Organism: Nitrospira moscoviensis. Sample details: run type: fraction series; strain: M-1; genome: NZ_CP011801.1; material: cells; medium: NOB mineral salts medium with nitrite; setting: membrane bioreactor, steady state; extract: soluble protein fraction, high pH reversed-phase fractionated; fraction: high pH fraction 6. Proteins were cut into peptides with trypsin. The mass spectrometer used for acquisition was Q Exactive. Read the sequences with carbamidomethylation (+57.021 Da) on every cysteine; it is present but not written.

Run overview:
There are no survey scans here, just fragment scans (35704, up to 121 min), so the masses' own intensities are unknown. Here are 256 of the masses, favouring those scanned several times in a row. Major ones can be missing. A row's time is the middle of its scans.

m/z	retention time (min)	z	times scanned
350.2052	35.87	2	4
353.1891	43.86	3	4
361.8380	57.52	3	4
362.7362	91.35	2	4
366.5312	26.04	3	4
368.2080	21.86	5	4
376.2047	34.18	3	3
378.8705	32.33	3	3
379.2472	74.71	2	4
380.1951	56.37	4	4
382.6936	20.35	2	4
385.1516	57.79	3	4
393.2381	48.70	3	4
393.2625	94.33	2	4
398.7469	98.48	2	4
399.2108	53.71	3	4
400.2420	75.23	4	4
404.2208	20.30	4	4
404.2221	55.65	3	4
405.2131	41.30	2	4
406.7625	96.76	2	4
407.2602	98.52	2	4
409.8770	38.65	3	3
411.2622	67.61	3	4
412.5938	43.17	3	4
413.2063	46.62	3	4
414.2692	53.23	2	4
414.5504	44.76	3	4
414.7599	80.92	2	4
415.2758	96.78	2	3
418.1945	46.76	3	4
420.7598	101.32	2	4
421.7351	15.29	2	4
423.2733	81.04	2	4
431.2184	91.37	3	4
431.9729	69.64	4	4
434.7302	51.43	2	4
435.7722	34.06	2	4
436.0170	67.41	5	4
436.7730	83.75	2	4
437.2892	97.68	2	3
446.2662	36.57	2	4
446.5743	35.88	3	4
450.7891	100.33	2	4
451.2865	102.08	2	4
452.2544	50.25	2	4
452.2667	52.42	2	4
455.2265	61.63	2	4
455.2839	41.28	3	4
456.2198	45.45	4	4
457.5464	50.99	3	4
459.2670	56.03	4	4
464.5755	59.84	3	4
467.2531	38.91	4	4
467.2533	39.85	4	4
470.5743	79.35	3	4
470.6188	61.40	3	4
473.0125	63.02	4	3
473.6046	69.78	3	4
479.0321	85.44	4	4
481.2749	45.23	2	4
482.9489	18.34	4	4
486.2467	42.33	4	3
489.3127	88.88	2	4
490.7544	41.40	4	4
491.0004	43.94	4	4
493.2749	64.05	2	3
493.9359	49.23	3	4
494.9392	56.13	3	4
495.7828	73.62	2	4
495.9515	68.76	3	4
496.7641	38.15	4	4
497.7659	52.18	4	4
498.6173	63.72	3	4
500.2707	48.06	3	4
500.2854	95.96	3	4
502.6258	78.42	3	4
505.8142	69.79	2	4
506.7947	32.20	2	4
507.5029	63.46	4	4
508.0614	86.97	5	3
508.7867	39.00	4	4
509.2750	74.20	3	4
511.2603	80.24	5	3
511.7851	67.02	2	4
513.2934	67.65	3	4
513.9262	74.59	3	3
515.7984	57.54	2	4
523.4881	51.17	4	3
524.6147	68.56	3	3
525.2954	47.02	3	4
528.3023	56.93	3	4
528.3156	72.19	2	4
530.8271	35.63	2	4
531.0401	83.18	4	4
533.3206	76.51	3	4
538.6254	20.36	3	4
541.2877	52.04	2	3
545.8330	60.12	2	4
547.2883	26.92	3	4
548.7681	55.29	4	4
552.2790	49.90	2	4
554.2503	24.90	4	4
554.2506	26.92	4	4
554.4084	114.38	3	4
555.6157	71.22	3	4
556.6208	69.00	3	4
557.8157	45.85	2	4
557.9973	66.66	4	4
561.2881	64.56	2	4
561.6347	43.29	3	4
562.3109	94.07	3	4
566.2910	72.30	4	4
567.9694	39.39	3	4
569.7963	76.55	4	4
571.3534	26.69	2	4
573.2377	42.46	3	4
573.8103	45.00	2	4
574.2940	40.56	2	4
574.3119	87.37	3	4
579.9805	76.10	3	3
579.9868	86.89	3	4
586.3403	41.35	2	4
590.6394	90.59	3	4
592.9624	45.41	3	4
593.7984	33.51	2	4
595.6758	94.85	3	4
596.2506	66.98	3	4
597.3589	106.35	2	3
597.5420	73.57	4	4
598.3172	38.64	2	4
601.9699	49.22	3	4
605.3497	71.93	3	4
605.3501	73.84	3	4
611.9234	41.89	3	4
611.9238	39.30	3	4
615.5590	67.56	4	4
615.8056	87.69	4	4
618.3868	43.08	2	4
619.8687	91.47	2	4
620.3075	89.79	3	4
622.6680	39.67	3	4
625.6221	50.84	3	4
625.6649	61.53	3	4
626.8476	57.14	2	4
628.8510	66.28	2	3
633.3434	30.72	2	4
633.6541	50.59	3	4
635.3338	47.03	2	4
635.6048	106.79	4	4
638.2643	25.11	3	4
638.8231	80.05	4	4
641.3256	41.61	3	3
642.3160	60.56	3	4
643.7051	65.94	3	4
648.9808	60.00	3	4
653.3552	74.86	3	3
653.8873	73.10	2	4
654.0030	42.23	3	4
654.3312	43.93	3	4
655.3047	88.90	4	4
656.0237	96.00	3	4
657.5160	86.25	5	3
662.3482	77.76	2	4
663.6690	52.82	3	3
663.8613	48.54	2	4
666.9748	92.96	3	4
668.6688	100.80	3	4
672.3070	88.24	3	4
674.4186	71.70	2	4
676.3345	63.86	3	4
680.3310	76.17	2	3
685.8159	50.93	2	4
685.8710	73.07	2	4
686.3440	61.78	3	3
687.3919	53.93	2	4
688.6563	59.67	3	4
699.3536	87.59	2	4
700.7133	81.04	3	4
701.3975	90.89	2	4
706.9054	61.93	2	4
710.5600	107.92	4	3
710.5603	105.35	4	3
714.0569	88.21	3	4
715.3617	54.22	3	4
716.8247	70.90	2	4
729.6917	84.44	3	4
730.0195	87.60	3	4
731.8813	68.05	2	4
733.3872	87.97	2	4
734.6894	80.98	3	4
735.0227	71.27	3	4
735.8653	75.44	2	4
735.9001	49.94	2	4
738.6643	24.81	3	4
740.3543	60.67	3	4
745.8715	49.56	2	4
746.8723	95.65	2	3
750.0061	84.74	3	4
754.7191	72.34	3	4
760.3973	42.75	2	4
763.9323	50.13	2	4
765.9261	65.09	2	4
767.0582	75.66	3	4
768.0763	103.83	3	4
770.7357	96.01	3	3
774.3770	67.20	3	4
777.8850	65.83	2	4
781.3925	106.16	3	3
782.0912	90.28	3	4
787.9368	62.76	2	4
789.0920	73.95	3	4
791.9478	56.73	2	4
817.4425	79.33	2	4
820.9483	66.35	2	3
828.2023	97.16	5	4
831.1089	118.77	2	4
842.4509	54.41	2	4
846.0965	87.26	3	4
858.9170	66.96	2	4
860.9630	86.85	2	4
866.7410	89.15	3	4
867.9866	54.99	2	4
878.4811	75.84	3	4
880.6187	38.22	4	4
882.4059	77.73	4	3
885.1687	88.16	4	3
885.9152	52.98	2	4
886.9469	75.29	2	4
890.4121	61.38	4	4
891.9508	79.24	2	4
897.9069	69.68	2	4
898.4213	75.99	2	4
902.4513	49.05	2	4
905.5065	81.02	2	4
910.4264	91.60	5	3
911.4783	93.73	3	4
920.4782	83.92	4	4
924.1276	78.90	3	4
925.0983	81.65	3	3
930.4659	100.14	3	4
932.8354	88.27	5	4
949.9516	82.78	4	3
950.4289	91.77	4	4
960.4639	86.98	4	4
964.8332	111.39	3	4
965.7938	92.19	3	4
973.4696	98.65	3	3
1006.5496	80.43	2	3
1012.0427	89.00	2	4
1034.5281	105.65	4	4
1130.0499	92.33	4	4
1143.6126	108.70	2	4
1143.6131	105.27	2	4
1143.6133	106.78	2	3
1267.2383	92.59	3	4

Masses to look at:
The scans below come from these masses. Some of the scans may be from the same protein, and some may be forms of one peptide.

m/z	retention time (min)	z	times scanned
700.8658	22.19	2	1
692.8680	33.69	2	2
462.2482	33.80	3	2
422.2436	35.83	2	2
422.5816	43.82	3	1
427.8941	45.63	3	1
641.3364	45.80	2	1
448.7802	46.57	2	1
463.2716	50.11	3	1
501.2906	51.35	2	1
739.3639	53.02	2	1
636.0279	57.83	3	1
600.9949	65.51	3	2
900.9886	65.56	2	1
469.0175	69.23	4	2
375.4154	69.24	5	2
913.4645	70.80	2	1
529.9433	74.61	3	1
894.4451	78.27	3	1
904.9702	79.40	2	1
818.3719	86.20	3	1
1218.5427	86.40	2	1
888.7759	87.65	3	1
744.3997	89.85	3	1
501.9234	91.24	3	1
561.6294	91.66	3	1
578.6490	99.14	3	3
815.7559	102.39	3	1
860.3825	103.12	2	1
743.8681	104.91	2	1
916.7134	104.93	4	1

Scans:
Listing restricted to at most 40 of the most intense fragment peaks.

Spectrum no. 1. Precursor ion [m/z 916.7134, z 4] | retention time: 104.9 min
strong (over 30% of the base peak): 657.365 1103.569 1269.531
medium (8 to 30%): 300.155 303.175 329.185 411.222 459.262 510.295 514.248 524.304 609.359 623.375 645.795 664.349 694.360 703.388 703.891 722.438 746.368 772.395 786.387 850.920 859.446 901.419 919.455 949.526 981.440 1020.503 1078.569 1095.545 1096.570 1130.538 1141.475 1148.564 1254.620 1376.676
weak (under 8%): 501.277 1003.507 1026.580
Candidate peptides:
- IPLAEVVSGTEFTEADAESVLKDIQTFDPTGVGAR isolated at M+1 (confidence 0.90)
Source protein: RNA polymerase, sigma-54 (Sigma N) factor (rpoN, A0A0K2G9L8)
Matched peaks:
int(AEV)	300.155
y3	303.175
y7++	329.185
int(PLAE)	411.222
y5	459.262
b5	524.304
int(PLAEVV)	609.359
b6	623.375
y7	657.365
b7	722.438
y8	772.395
y9	919.455
b10-H2O	949.526
y10	1020.503
b11-H2O	1078.569
y21++	1095.545
b11	1096.570
y11-H2O	1130.538
y11	1148.564
y13	1376.676

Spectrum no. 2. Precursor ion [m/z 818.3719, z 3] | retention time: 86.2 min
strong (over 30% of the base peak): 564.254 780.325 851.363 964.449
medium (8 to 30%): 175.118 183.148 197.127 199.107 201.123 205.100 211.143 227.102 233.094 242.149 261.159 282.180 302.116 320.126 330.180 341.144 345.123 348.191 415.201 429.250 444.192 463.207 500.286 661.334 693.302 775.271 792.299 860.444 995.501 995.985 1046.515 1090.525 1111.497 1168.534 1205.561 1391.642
Candidate peptides:
- TMSLFVP(+15.99)ENCSGFIASETGACR isolated at M+3 (confidence 0.90)
Source protein: Putative Universal stress protein (NITMOv2_2991, A0A0K2GEL7)
Matched peaks:
y1	175.118
int(SL)	201.123
a2	205.100
b2	233.094
int(LF)	261.159
b3-H2O	302.116
b3	320.126
int(SLF-H2O)	330.180
int(SLF)	348.191
b4-H2O	415.201
y4	463.207
y5	564.254
b6-H2O	661.334
y6	693.302
y7	780.325
y8	851.363
y9	964.449
y11	1168.534

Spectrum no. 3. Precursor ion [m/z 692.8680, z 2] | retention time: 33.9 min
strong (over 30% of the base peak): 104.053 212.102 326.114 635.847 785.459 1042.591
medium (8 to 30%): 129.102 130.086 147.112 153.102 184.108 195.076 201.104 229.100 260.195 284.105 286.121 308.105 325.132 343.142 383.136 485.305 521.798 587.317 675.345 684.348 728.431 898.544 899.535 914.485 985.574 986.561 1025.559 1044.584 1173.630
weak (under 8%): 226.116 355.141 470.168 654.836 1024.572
Candidate peptides:
- NPMGSLGSRPGALK (confidence 0.99)
Source protein: RNA polymerase, sigma-54 (Sigma N) factor (rpoN, A0A0K2G9L8)
Matched peaks:
immonium M	104.053
y1-H2O	129.102
y1-NH3	130.086
y1	147.112
a2	184.108
b2-NH3	195.076
int(PM-CO)	201.104
b2	212.102
int(PGA)	226.116
int(PM)	229.100
y2	260.195
int(PMG)	286.121
b3-H2O	325.132
b3-NH3	326.114
b3	343.142
b4-NH3	383.136
b5-NH3	470.168
y5	485.305
y11++	521.798
y12++	587.317
y13++	635.847
parent-NH3++	684.348
y7	728.431
y8	785.459
y9	898.544
y10	985.574
y11-NH3	1025.559
y11	1042.591
y12	1173.630

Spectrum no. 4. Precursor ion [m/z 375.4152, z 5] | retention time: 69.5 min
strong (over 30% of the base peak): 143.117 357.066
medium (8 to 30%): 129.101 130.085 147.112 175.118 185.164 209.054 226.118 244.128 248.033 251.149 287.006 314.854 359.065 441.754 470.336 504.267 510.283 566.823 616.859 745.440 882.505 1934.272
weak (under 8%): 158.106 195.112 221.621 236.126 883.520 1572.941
Candidate peptides:
- GSVVEGIVLHHLKDLEK (confidence 0.90)
Source protein: RNA polymerase, sigma-54 (Sigma N) factor (rpoN, A0A0K2G9L8)
Matched peaks:
y1-H2O	129.101
y1-NH3	130.085
y1	147.112
b3-H2O	226.118
b3	244.128
y7++	441.754
y4	504.267
y8++	510.283
y9++	566.823
y6	745.440
y7	882.505

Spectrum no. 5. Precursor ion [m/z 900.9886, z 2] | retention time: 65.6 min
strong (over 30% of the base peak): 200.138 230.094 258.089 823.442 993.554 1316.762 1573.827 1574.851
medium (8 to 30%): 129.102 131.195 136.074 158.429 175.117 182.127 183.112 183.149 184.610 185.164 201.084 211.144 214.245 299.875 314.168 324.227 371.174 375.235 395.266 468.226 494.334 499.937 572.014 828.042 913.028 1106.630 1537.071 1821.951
Candidate peptides:
- QVPCPLLAVPVHDSLR (confidence 0.90)
Source protein: Putative Universal stress protein (NITMOv2_2991, A0A0K2GEL7)
Matched peaks:
y1	175.117
int(PL-CO)	183.149
a2	200.138
int(PL)	211.144
int(PC-CO)	230.094
int(PC)	258.089
int(PLL)	324.227
int(CPL)	371.174
y3	375.235
int(PLLA)	395.266
int(PCPL)	468.226
int(PLLAV)	494.334
y7	823.442
y9	993.554
y10	1106.630
y12	1316.762
y14	1573.827

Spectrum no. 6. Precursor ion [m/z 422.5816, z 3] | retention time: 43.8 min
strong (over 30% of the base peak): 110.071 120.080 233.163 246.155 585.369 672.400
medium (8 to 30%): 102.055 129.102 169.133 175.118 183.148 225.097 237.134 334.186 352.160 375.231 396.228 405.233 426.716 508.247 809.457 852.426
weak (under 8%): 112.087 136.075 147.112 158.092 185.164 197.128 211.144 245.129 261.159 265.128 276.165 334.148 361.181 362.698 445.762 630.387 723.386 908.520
Candidate peptides:
- IFPVHSPIVTR (confidence 0.99)
Source protein: Large ribosomal subunit protein bL19 (rplS, A0A0K2GG95)
Matched peaks:
immonium H	110.071
immonium R-NH3	112.087
immonium F	120.080
y1-NH3	158.092
int(PV-CO)	169.133
y1	175.118
int(PI-CO)	183.148
int(PV)	197.128
int(PI)	211.144
int(HS)	225.097
a2	233.163
int(VH)	237.134
int(FP)	245.129
b2	261.159
y2	276.165
int(PVH)	334.186
y3	375.231
y7-H2O++	396.228
y7++	405.233
y8-H2O++	445.762
y5	585.369
y6	672.400
y7	809.457
y8	908.520
Looks chimeric with: IRHTASGELPLFDAR, 4+, precursor 421.48. Ions: y2 246.155, y3 361.181, y4 508.247, b7 723.386, b8 852.426

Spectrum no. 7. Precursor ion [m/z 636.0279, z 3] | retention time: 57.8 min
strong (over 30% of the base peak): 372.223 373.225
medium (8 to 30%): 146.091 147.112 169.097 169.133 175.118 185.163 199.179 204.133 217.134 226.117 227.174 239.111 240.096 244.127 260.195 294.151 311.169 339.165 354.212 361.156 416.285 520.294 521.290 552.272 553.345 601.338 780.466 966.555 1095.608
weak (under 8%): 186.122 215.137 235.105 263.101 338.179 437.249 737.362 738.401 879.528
Candidate peptides:
- QQVVDKIESVNLHGVLK (confidence 0.99)
Source protein: RNA polymerase sigma factor SigA (rpoD, A0A0K2G9K6)
Matched peaks:
y1	147.112
b2-H2O	239.111
b2-NH3	240.096
y2	260.195
int(HGV)	294.151
b3-H2O	338.179
b3-NH3	339.165
y4	416.285
b4-H2O	437.249
b5-H2O	552.272
y5	553.345
y7	780.466
y8	879.528
y9	966.555
y10	1095.608

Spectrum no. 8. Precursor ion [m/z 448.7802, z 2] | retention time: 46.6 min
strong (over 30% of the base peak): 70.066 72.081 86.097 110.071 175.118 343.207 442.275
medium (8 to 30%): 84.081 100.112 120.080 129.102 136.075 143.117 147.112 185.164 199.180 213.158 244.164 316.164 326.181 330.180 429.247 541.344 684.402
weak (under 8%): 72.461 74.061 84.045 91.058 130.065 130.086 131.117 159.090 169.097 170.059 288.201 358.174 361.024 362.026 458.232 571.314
Candidate peptides:
- VLLLDPAR (confidence 0.99)
Source protein: Peptidase M24 (NITMOv2_0188, A0A0K2G6Q5)
Matched peaks:
immonium P	70.066
immonium V	72.081
immonium L/I	86.097
int(PA)	169.097
y1	175.118
a2	185.164
b2	213.158
y3-NH3	326.181
y3	343.207
y4	458.232
y5	571.314
y6	684.402

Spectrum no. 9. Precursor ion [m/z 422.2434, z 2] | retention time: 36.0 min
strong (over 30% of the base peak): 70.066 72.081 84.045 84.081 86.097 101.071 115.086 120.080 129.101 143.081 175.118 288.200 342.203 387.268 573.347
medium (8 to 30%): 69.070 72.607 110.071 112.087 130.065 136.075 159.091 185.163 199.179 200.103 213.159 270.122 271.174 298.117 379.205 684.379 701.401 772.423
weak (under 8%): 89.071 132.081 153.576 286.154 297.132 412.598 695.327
Candidate peptides:
- AAQWVIR (confidence 0.99)
Source protein: RNA polymerase, sigma-54 (Sigma N) factor (rpoN, A0A0K2G9L8)
Matched peaks:
immonium V	72.081
immonium Q-NH3	84.045
immonium L/I	86.097
immonium Q	101.071
immonium R-NH3	112.087
a2	115.086
b2	143.081
immonium W	159.091
y1	175.118
int(VI-CO)	185.163
int(AQ)	200.103
int(VI)	213.159
y2-NH3	271.174
int(WV)	286.154
y2	288.200
y3	387.268
y4	573.347
y5-NH3	684.379
y5	701.401

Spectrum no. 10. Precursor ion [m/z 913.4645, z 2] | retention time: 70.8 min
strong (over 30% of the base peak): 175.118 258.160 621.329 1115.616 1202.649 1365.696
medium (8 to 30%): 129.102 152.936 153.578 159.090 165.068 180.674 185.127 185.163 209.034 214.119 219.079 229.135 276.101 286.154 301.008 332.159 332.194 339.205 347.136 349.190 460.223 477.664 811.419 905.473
Candidate peptides:
- IAM(+15.99)QYSPLNAVPYVSR isolated at M+1 (confidence 0.99)
Source protein: Peptidase M24 (NITMOv2_0188, A0A0K2G6Q5)
Matched peaks:
y1	175.118
b2	185.127
int(AM(+15.99))	219.079
int(M(+15.99)Q)	276.101
b3	332.159
int(AM(+15.99)Q)	347.136
b4	460.223
y5	621.329
y8	905.473
y10	1115.616
y11	1202.649
y12	1365.696

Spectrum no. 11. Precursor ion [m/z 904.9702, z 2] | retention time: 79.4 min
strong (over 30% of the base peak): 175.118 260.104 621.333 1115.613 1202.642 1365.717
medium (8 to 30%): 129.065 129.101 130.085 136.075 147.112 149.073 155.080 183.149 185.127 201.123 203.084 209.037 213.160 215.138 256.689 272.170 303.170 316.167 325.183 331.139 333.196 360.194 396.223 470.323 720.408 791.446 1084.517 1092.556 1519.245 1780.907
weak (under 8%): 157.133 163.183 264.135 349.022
Candidate peptides:
- IAMQYSPLNAVPYVSR (confidence 0.99)
Source protein: Peptidase M24 (NITMOv2_0188, A0A0K2G6Q5)
Matched peaks:
immonium Y	136.075
a2	157.133
y1	175.118
b2	185.127
int(AM)	203.084
int(MQ)	260.104
b3	316.167
int(PLN)	325.183
int(AMQ)	331.139
int(PLNA)	396.223
y5	621.333
y6	720.408
y7	791.446
y10	1115.613
y11	1202.642
y12	1365.717

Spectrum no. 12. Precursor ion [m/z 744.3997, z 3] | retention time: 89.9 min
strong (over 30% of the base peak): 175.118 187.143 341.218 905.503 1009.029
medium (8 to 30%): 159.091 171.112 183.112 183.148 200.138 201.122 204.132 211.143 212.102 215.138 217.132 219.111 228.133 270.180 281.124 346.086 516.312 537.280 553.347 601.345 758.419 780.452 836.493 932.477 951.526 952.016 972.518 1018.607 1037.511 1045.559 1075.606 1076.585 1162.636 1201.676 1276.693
Candidate peptides: not identified

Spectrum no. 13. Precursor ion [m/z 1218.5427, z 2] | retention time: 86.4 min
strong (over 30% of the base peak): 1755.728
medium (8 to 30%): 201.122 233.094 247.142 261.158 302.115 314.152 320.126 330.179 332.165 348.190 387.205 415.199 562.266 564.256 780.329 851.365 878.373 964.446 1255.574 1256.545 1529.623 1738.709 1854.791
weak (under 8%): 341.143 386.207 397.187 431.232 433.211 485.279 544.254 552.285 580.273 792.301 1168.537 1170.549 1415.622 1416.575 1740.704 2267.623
Candidate peptides:
- TMSLFVPENCSGFIASETGACR isolated at M+2 (confidence 0.99)
Source protein: Putative Universal stress protein (NITMOv2_2991, A0A0K2GEL7)
Matched peaks:
int(SL)	201.122
b2	233.094
int(FV)	247.142
int(LF)	261.158
b3-H2O	302.115
int(MSL-H2O)	314.152
b3	320.126
int(SLF-H2O)	330.179
int(MSL)	332.165
int(PEN)	341.143
int(SLF)	348.190
b4-H2O	415.199
b4	433.211
a5	552.285
b5-H2O	562.266
y5	564.256
b5	580.273
y7	780.329
y8	851.365
y16++	878.373
y9	964.446
y11	1168.537
y12	1255.574
y13	1415.622
y14	1529.623
y16-NH3	1738.709
y16	1755.728
y17	1854.791

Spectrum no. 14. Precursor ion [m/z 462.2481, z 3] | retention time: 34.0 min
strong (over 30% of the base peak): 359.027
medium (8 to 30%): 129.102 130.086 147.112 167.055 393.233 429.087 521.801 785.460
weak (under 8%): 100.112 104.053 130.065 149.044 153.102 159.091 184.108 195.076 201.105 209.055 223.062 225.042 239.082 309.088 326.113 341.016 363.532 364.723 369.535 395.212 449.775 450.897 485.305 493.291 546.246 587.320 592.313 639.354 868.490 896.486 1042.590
Same neutral mass as scan 3, in a different charge state and at about the same time. Recurring here: that scan's y1, y5, y8, y11, y11++ and y12++.
Candidate peptides:
- NPMGSLGSRPGALK (confidence 0.99)
Source protein: RNA polymerase, sigma-54 (Sigma N) factor (rpoN, A0A0K2G9L8)
Matched peaks:
immonium M	104.053
y1-H2O	129.102
y1-NH3	130.086
y1	147.112
a2	184.108
b2-NH3	195.076
b3-NH3	326.113
y7++	364.723
y8++	393.233
y9++	449.775
y5	485.305
y10++	493.291
y11++	521.801
y12++	587.320
y8	785.460
y11	1042.590

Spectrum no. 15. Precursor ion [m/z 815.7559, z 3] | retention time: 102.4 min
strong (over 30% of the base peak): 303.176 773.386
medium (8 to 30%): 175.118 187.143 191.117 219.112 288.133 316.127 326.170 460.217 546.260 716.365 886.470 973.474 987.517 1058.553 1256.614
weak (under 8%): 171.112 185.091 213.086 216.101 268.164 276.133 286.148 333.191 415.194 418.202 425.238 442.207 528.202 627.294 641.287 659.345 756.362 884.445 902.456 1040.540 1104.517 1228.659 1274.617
Candidate peptides:
- AFGTTPDLVSDLGLATIGGLQDQR (confidence 0.99)
Source protein: Beta-N-acetylglucosaminidase (nagZ, A0A0K2G6R4)
Matched peaks:
int(LG)	171.112
y1	175.118
int(PD-CO)	185.091
a2	191.117
int(PD)	213.086
b2	219.112
b3	276.133
y2-NH3	286.148
y2	303.176
int(PDL)	326.170
y3	418.202
int(PDLV)	425.238
b5-H2O	460.217
y4	546.260
int(PDLVSD)	627.294
y5	659.345
y6	716.365
y7-NH3	756.362
y7	773.386
b9-H2O	884.445
y8	886.470
b9	902.456
y9	987.517
y10-H2O	1040.540
y10	1058.553
b11	1104.517
y12	1228.659
b13-H2O	1256.614
b13	1274.617

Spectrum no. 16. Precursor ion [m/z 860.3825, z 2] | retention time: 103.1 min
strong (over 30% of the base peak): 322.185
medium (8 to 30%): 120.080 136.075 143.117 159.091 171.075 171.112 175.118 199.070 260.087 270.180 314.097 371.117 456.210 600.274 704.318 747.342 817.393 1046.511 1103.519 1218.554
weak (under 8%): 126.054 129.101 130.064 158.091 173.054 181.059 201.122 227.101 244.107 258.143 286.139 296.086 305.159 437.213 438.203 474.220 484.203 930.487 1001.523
Candidate peptides:
- ESDGLDGWLFYDFR (confidence 0.99)
Source protein: Peptidase M24 (NITMOv2_0188, A0A0K2G6Q5)
Matched peaks:
immonium F	120.080
immonium Y	136.075
int(GL-CO)	143.117
y1-NH3	158.091
immonium W	159.091
int(GL)	171.112
int(DG)	173.054
y1	175.118
b2-H2O	199.070
int(GW)	244.107
int(SDG)	260.087
int(DGL)	286.139
y2-NH3	305.159
b3-H2O	314.097
y2	322.185
b4-H2O	371.117
y3	437.213
b5-H2O	484.203
y4	600.274
y5	747.342
y7	1046.511
y8	1103.519
y9	1218.554

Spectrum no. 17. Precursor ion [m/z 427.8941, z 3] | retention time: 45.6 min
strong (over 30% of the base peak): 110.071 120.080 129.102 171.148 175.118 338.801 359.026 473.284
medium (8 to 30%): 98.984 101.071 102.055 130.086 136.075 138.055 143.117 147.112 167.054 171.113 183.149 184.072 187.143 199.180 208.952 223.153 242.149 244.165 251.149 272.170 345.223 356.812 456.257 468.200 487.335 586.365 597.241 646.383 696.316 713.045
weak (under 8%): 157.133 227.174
Candidate peptides:
- HLGCEVLQGLR (confidence 0.99)
Source protein: Polymerase nucleotidyl transferase domain-containing protein (NITMOv2_2392, A0A0K2GDX5)
Matched peaks:
immonium Q	101.071
immonium E	102.055
immonium H	110.071
y1	175.118
a2	223.153
b2	251.149
y3	345.223
y4-NH3	456.257
b4	468.200
y4	473.284
y5	586.365
b5	597.241
b6	696.316

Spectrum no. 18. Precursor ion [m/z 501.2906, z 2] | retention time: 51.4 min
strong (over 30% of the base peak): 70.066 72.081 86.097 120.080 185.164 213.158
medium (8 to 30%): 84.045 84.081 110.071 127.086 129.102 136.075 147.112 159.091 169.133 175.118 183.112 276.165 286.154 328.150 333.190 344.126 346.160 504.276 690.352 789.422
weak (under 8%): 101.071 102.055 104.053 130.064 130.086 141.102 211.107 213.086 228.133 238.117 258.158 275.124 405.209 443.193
Candidate peptides:
- LVVWVETR (confidence 0.99)
Source protein: Polymerase nucleotidyl transferase domain-containing protein (NITMOv2_2392, A0A0K2GDX5)
Matched peaks:
immonium V	72.081
immonium E-H2O	84.045
immonium L/I	86.097
immonium E	102.055
immonium W	159.091
y1	175.118
a2	185.164
b2	213.158
int(VW-CO)	258.158
y2	276.165
int(VW)	286.154
y3	405.209
y4	504.276
y5	690.352
y6	789.422

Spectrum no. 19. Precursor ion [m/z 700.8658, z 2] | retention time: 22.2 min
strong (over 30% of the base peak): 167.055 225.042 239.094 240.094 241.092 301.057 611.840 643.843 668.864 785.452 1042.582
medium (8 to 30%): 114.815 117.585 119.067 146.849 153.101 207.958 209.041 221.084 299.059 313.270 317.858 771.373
Compared with scan 3, the neutral mass is about 16.00 Da heavier. Shared peaks include scan 3's y8 and y11. Shifted by that mass, divided by the ion's charge: scan 3's y13++ to 643.843.
Candidate peptides:
- NPM(+15.99)GSLGSRPGALK (confidence 0.60)
Source protein: RNA polymerase, sigma-54 (Sigma N) factor (rpoN, A0A0K2G9L8), if the peptide is right
Matched peaks:
y13++	643.843
y8	785.452
y11	1042.582

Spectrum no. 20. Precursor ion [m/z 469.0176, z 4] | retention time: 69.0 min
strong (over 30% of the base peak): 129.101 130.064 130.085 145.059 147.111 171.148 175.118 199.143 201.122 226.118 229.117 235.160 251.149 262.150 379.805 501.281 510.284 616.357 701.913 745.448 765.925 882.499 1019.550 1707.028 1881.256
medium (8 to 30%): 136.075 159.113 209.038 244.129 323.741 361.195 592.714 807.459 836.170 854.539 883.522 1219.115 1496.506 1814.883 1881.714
The same neutral mass as scan 4, at another charge and at about the same time. Shared peaks include scan 4's b3, y1, y6, y7 and y8++.
Candidate peptides:
- GSVVEGIVLHHLKDLEK (confidence 0.99)
Source protein: RNA polymerase, sigma-54 (Sigma N) factor (rpoN, A0A0K2G9L8)
Matched peaks:
y1-H2O	129.101
y1-NH3	130.085
b2	145.059
y1	147.111
b3-H2O	226.118
b3	244.129
y8-H2O++	501.281
y8++	510.284
y10++	616.357
y6	745.448
y13++	765.925
y7	882.499
y8	1019.550

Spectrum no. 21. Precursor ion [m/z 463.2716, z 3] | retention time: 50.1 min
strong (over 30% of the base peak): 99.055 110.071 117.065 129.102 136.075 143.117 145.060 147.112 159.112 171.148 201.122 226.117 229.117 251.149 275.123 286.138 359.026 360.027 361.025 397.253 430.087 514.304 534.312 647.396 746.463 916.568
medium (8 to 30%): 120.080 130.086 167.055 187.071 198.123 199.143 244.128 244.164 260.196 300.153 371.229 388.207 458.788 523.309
Relative to scan 4, the neutral mass is about 485.25 Da lighter. Recurring here: scan 4's b3 and y1. Shifted by that mass: that scan's y6 to 260.196 (y2 here), y7 to 397.253 (y3 here).
Candidate peptides:
- GSVVEGIVLHHLK (confidence 0.99)
Source protein: RNA polymerase, sigma-54 (Sigma N) factor (rpoN, A0A0K2G9L8)
Matched peaks:
immonium H	110.071
a2	117.065
y1-H2O	129.102
y1-NH3	130.086
b2	145.060
y1	147.112
int(VV-CO)	171.148
int(EG)	187.071
int(VV)	199.143
int(VE-CO)	201.122
b3-H2O	226.117
int(VE)	229.117
b3	244.128
int(LH)	251.149
y2	260.196
int(HH)	275.123
int(VEG)	286.138
int(EGI)	300.153
int(LHH)	388.207
y3	397.253
y8++	458.788
y9-H2O++	514.304
y9++	523.309
y4	534.312
y5	647.396
y6	746.463
y8	916.568

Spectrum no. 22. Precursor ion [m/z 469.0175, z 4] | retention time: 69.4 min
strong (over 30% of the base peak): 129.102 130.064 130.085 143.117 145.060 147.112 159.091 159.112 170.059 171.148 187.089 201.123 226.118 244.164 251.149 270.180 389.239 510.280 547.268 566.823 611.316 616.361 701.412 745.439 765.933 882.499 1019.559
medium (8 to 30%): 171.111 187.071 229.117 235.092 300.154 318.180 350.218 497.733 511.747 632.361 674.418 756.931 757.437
The same precursor as scan 20 and at about the same time. The peaks in common include that scan's b2, y1, y6, y7, y8, y8++, y10++ and y13++.
Candidate peptides:
- GSVVEGIVLHHLKDLEK (confidence 0.99)
Source protein: RNA polymerase, sigma-54 (Sigma N) factor (rpoN, A0A0K2G9L8)
Matched peaks:
y1-H2O	129.102
y1-NH3	130.085
b2	145.060
y1	147.112
b3-H2O	226.118
int(GIV)	270.180
int(EGI)	300.154
int(VLH)	350.218
y3	389.239
y8++	510.280
y9++	566.823
y10++	616.361
y5	632.361
y12++	701.412
y6	745.439
y13-H2O++	756.931
y13-H2O++ isotope	757.437
y13++	765.933
y7	882.499
y8	1019.559

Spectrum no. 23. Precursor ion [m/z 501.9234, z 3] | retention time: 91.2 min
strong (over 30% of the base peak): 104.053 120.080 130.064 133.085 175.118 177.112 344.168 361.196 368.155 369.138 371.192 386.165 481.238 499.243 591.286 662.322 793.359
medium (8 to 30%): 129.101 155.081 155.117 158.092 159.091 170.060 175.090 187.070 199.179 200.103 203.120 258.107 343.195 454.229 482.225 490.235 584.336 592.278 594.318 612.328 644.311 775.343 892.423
Candidate peptides:
- QAADLIVMATEWR (confidence 0.99)
Source protein: Putative Universal stress protein (NITMOv2_2991, A0A0K2GEL7)
Matched peaks:
immonium M	104.053
y1-NH3	158.092
immonium W	159.091
y1	175.118
int(AD)	187.070
b2	200.103
int(AAD)	258.107
y2-NH3	344.168
y2	361.196
b4-H2O	368.155
b4-NH3	369.138
int(AADL)	371.192
b4	386.165
b5-H2O	481.238
b5-NH3	482.225
y3	490.235
b5	499.243
a6	584.336
y4	591.286
b6-H2O	594.318
b6	612.328
y5-H2O	644.311
y5	662.322
y6-H2O	775.343
y6	793.359
y7	892.423

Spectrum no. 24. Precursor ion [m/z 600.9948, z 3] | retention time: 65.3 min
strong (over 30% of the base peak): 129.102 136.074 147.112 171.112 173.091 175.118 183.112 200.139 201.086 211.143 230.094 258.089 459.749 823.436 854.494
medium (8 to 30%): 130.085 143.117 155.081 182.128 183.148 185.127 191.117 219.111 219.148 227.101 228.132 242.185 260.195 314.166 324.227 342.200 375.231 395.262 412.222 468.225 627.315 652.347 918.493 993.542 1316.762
The same neutral mass as scan 5, in a different charge state and at about the same time. Recurring here: that scan's y1, y3, y7, y9 and y12.
Candidate peptides:
- QVPCPLLAVPVHDSLR (confidence 0.90)
Source protein: Putative Universal stress protein (NITMOv2_2991, A0A0K2GEL7)
Matched peaks:
y1	175.118
a2	200.139
b2	228.132
y5++	314.166
int(PLL)	324.227
y3	375.231
int(PLLA)	395.262
y7++	412.222
int(PCPL)	468.225
y5	627.315
int(PCPLLA)	652.347
y7	823.436
y9	993.542
y12	1316.762

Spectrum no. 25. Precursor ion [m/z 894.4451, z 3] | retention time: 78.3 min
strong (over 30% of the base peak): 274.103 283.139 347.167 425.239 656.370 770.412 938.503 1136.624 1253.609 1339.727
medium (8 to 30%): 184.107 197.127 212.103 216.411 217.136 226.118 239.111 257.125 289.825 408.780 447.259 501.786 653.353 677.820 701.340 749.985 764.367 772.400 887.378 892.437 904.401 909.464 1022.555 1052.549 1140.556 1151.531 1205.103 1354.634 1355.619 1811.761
Candidate peptides:
- AVGVNM(+15.99)NMAPVLDVNSNPANPVIGDR isolated at M+1 (confidence 0.50)
- AVGVNMNM(+15.99)APVLDVNSNPANPVIGDR isolated at M+1 (confidence 0.40)
Source protein: Beta-N-acetylglucosaminidase (nagZ, A0A0K2G6R4)
Matched peaks under the best match:
int(NPA)	283.139
y3	347.167
int(PVLD)	425.239
y6	656.370
y7	770.412
b9-NH3	887.378
b9	904.401
y9	938.503
y10	1052.549
y12	1253.609

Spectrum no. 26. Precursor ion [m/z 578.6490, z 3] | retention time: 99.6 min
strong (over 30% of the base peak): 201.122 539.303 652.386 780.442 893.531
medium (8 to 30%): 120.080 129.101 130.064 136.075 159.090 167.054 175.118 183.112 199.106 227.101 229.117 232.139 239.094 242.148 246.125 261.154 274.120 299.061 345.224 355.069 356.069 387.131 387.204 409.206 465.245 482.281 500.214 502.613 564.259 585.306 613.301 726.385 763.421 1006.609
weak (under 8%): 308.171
Candidate peptides:
- DLPECLLLQLGHLGR (confidence 0.99)
Source protein: RNA polymerase, sigma-54 (Sigma N) factor (rpoN, A0A0K2G9L8)
Matched peaks:
y1	175.118
int(PE-CO)	199.106
a2	201.122
int(PE)	227.101
b2	229.117
y2	232.139
int(LQ)	242.148
int(CL-CO)	246.125
int(CL)	274.120
int(LGH)	308.171
y3	345.224
int(PEC)	387.131
int(CLL)	387.204
y4	482.281
int(LPEC)	500.214
y13+++	502.613
y5	539.303
int(PECLL)	613.301
y6	652.386
int(PECLLL)	726.385
y7-NH3	763.421
y7	780.442
y8	893.531
y9	1006.609

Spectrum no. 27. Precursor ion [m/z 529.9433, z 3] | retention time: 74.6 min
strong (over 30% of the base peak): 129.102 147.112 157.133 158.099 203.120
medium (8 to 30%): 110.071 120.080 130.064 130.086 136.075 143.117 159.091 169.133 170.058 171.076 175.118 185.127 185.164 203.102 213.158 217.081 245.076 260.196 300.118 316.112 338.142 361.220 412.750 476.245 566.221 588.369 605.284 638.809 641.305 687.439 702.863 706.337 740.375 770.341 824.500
Candidate peptides:
- MVDEAFAHVAASVLK (confidence 0.90)
Source protein: Peptidase M24 (NITMOv2_0188, A0A0K2G6Q5)
Matched peaks:
immonium H	110.071
immonium F	120.080
y1-H2O	129.102
y1-NH3	130.086
y1	147.112
a2	203.120
y2	260.196
int(DEA)	316.112
y8++	412.750
y6	588.369
y7	687.439
y8	824.500

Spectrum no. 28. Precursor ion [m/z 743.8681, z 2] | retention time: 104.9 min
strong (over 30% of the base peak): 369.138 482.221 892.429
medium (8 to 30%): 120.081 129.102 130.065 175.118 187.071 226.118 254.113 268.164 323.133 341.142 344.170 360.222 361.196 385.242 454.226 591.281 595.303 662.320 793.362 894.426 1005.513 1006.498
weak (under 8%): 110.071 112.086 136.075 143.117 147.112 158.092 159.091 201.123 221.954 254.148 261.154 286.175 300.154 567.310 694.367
Against scan 23, this peptide measures about 17.03 Da lighter. The peaks in common include scan 23's y1, y2, y4, y5, y6 and y7. Moved by the same mass: that scan's b4 to 369.138, b5 to 482.221, b6 to 595.303.
Candidate peptides:
- (-17.03)-QAADLIVMATEWR (confidence 0.99)
Source protein: Putative Universal stress protein (NITMOv2_2991, A0A0K2GEL7)
Matched peaks:
immonium R-NH3	112.086
y1-NH3	158.092
immonium W	159.091
y1	175.118
int(AD)	187.071
a3	226.118
b3	254.113
int(ADL)	300.154
a4	341.142
y2-NH3	344.170
y2	361.196
b4	369.138
a5	454.226
b5	482.221
a6	567.310
y4	591.281
b6	595.303
y5	662.320
b7	694.367
y6	793.362
y7	892.429
y8	1005.513

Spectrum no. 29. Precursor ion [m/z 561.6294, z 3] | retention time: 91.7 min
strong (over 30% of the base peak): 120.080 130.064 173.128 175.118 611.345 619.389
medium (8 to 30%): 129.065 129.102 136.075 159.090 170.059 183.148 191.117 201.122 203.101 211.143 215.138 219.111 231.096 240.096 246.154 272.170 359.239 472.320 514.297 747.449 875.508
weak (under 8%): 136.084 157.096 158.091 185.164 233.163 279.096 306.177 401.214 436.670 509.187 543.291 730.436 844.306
Candidate peptides:
- SLTEYDVQQFILAR (confidence 0.99)
Source protein: Peptidase M24 (NITMOv2_0188, A0A0K2G6Q5)
Matched peaks:
immonium F	120.080
immonium Y	136.075
y1-NH3	158.091
a2	173.128
y1	175.118
b2	201.122
int(TE-CO)	203.101
int(LT)	215.138
int(TE)	231.096
y2	246.154
int(YD)	279.096
y3	359.239
y4	472.320
int(TEYD)	509.187
y5	619.389
y6	747.449
y7	875.508

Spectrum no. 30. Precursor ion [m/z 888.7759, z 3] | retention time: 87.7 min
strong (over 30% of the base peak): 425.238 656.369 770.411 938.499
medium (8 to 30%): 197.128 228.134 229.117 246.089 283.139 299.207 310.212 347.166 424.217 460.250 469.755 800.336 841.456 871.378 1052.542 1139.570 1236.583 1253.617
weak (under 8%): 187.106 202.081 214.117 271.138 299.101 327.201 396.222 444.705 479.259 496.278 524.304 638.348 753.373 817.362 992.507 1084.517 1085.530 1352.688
Candidate peptides:
- AVGVNMNMAPVLDVNSNPANPVIGDR (confidence 0.99)
Source protein: Beta-N-acetylglucosaminidase (nagZ, A0A0K2G6R4)
Matched peaks:
int(PV)	197.128
int(NS)	202.081
int(VN)	214.117
b3	228.134
int(LD)	229.117
int(NM)	246.089
int(GVN)	271.138
int(NPA)	283.139
a4	299.207
int(PVL)	310.212
b4	327.201
y3	347.166
b5-NH3	424.217
int(PVLD)	425.238
y4	460.250
y9++	469.755
int(PANPV)	479.259
int(PVLDV)	524.304
int(PVLDVN)	638.348
y6	656.369
y7	770.411
b8-NH3	800.336
b8	817.362
y8	841.456
b9-NH3	871.378
y9	938.499
y10	1052.542
b11	1084.517
y11	1139.570
y12-NH3	1236.583
y12	1253.617
y13	1352.688

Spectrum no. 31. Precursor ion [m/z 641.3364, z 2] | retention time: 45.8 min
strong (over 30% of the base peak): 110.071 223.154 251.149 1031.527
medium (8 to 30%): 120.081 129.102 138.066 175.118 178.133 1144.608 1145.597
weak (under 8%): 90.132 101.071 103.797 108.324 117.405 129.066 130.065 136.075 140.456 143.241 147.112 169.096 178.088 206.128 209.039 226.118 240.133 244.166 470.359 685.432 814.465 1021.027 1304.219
Candidate peptides:
- HLGCEVLQGLR (confidence 0.99)
Source protein: Polymerase nucleotidyl transferase domain-containing protein (NITMOv2_2392, A0A0K2GDX5)
Matched peaks:
immonium Q	101.071
immonium H	110.071
y1	175.118
a2	223.154
b2	251.149
y6	685.432
y7	814.465
y9	1031.527
y10	1144.608

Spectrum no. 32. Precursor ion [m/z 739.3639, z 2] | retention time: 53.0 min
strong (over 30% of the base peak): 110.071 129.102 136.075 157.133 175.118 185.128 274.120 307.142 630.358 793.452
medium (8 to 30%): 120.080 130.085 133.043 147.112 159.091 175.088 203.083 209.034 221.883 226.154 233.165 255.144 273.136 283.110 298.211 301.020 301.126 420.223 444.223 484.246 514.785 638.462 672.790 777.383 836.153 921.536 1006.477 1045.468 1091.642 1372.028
Candidate peptides:
- AILAGCDM(+15.99)PLICK (confidence 0.99)
Source protein: Beta-N-acetylglucosaminidase (nagZ, A0A0K2G6R4)
Matched peaks:
y1-H2O	129.102
y1-NH3	130.085
immonium C(cam)	133.043
y1	147.112
a2	157.133
b2	185.128
b3	298.211
y2	307.142
y3	420.223
y5	630.358
y9-CH4SO	1045.468
Looks chimeric with: MAALGIKPVLPPDR, 2+, precursor 739.43. Ions: y1 175.118, b2 203.083, b3 274.120, b5 444.223, y4 484.246, y7 793.452

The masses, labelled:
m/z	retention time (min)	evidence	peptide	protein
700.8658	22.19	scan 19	NPM(+15.99)GSLGSRPGALK (uncertain)	rpoN, if the peptide is right
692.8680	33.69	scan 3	NPMGSLGSRPGALK	rpoN
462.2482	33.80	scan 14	NPMGSLGSRPGALK	rpoN
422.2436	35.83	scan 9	AAQWVIR	rpoN
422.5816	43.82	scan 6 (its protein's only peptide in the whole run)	IFPVHSPIVTR	rplS (rests on one peptide)
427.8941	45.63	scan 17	HLGCEVLQGLR	Polymerase nucleotidyl transferase domain-containing protein (A0A0K2GDX5)
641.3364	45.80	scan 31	HLGCEVLQGLR	Polymerase nucleotidyl transferase domain-containing protein (A0A0K2GDX5)
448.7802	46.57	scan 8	VLLLDPAR	Peptidase M24 (A0A0K2G6Q5)
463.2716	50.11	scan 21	GSVVEGIVLHHLK	rpoN
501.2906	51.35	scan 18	LVVWVETR	Polymerase nucleotidyl transferase domain-containing protein (A0A0K2GDX5)
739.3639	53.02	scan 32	AILAGCDM(+15.99)PLICK	nagZ
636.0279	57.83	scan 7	QQVVDKIESVNLHGVLK	rpoD
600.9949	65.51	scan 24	QVPCPLLAVPVHDSLR	Putative Universal stress protein (A0A0K2GEL7)
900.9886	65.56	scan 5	QVPCPLLAVPVHDSLR	Putative Universal stress protein (A0A0K2GEL7)
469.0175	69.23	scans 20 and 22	GSVVEGIVLHHLKDLEK	rpoN
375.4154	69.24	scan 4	GSVVEGIVLHHLKDLEK	rpoN
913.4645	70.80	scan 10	IAM(+15.99)QYSPLNAVPYVSR isolated at M+1	Peptidase M24 (A0A0K2G6Q5)
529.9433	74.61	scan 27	MVDEAFAHVAASVLK	Peptidase M24 (A0A0K2G6Q5)
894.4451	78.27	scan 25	AVGVNM(+15.99)NMAPVLDVNSNPANPVIGDR isolated at M+1 (site uncertain)	nagZ
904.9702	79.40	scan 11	IAMQYSPLNAVPYVSR	Peptidase M24 (A0A0K2G6Q5)
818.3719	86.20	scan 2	TMSLFVP(+15.99)ENCSGFIASETGACR isolated at M+3	Putative Universal stress protein (A0A0K2GEL7)
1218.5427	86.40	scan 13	TMSLFVPENCSGFIASETGACR isolated at M+2	Putative Universal stress protein (A0A0K2GEL7)
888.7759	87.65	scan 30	AVGVNMNMAPVLDVNSNPANPVIGDR	nagZ
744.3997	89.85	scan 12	unknown	-
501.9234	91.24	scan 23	QAADLIVMATEWR	Putative Universal stress protein (A0A0K2GEL7)
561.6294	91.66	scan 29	SLTEYDVQQFILAR	Peptidase M24 (A0A0K2G6Q5)
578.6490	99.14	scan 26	DLPECLLLQLGHLGR	rpoN
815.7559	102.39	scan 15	AFGTTPDLVSDLGLATIGGLQDQR	nagZ
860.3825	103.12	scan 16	ESDGLDGWLFYDFR	Peptidase M24 (A0A0K2G6Q5)
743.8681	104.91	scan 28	(-17.03)-QAADLIVMATEWR	Putative Universal stress protein (A0A0K2GEL7)
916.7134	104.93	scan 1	IPLAEVVSGTEFTEADAESVLKDIQTFDPTGVGAR isolated at M+1	rpoN

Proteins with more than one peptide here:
- Scans 1, 3, 4, 9, 14, 20, 21, 22 and 26: 6 peptides of RNA polymerase, sigma-54 (Sigma N) factor (rpoN, A0A0K2G9L8). These scans cover residues 170-250 and 348-354 of its 502 residues. Scan 19 may belong here too.
- Scans 2, 5, 13, 23, 24 and 28: 3 peptides of Putative Universal stress protein (NITMOv2_2991, A0A0K2GEL7). These scans cover residues 143-164, 243-255 and 273-288 of its 296 residues.
- Scans 8, 10, 11, 16, 27 and 29: 5 peptides of Peptidase M24 (NITMOv2_0188, A0A0K2G6Q5). These scans cover residues 22-35, 44-51, 109-124, 172-186 and 189-202 of its 403 residues.
- Scans 15, 25, 30 and 32: 3 peptides of Beta-N-acetylglucosaminidase (nagZ, A0A0K2G6R4). These scans cover residues 115-164 and 275-287 of its 367 residues.
- Scans 17, 18 and 31: 2 peptides of Polymerase nucleotidyl transferase domain-containing protein (NITMOv2_2392, A0A0K2GDX5). These scans cover residues 131-141 and 241-248 of its 253 residues.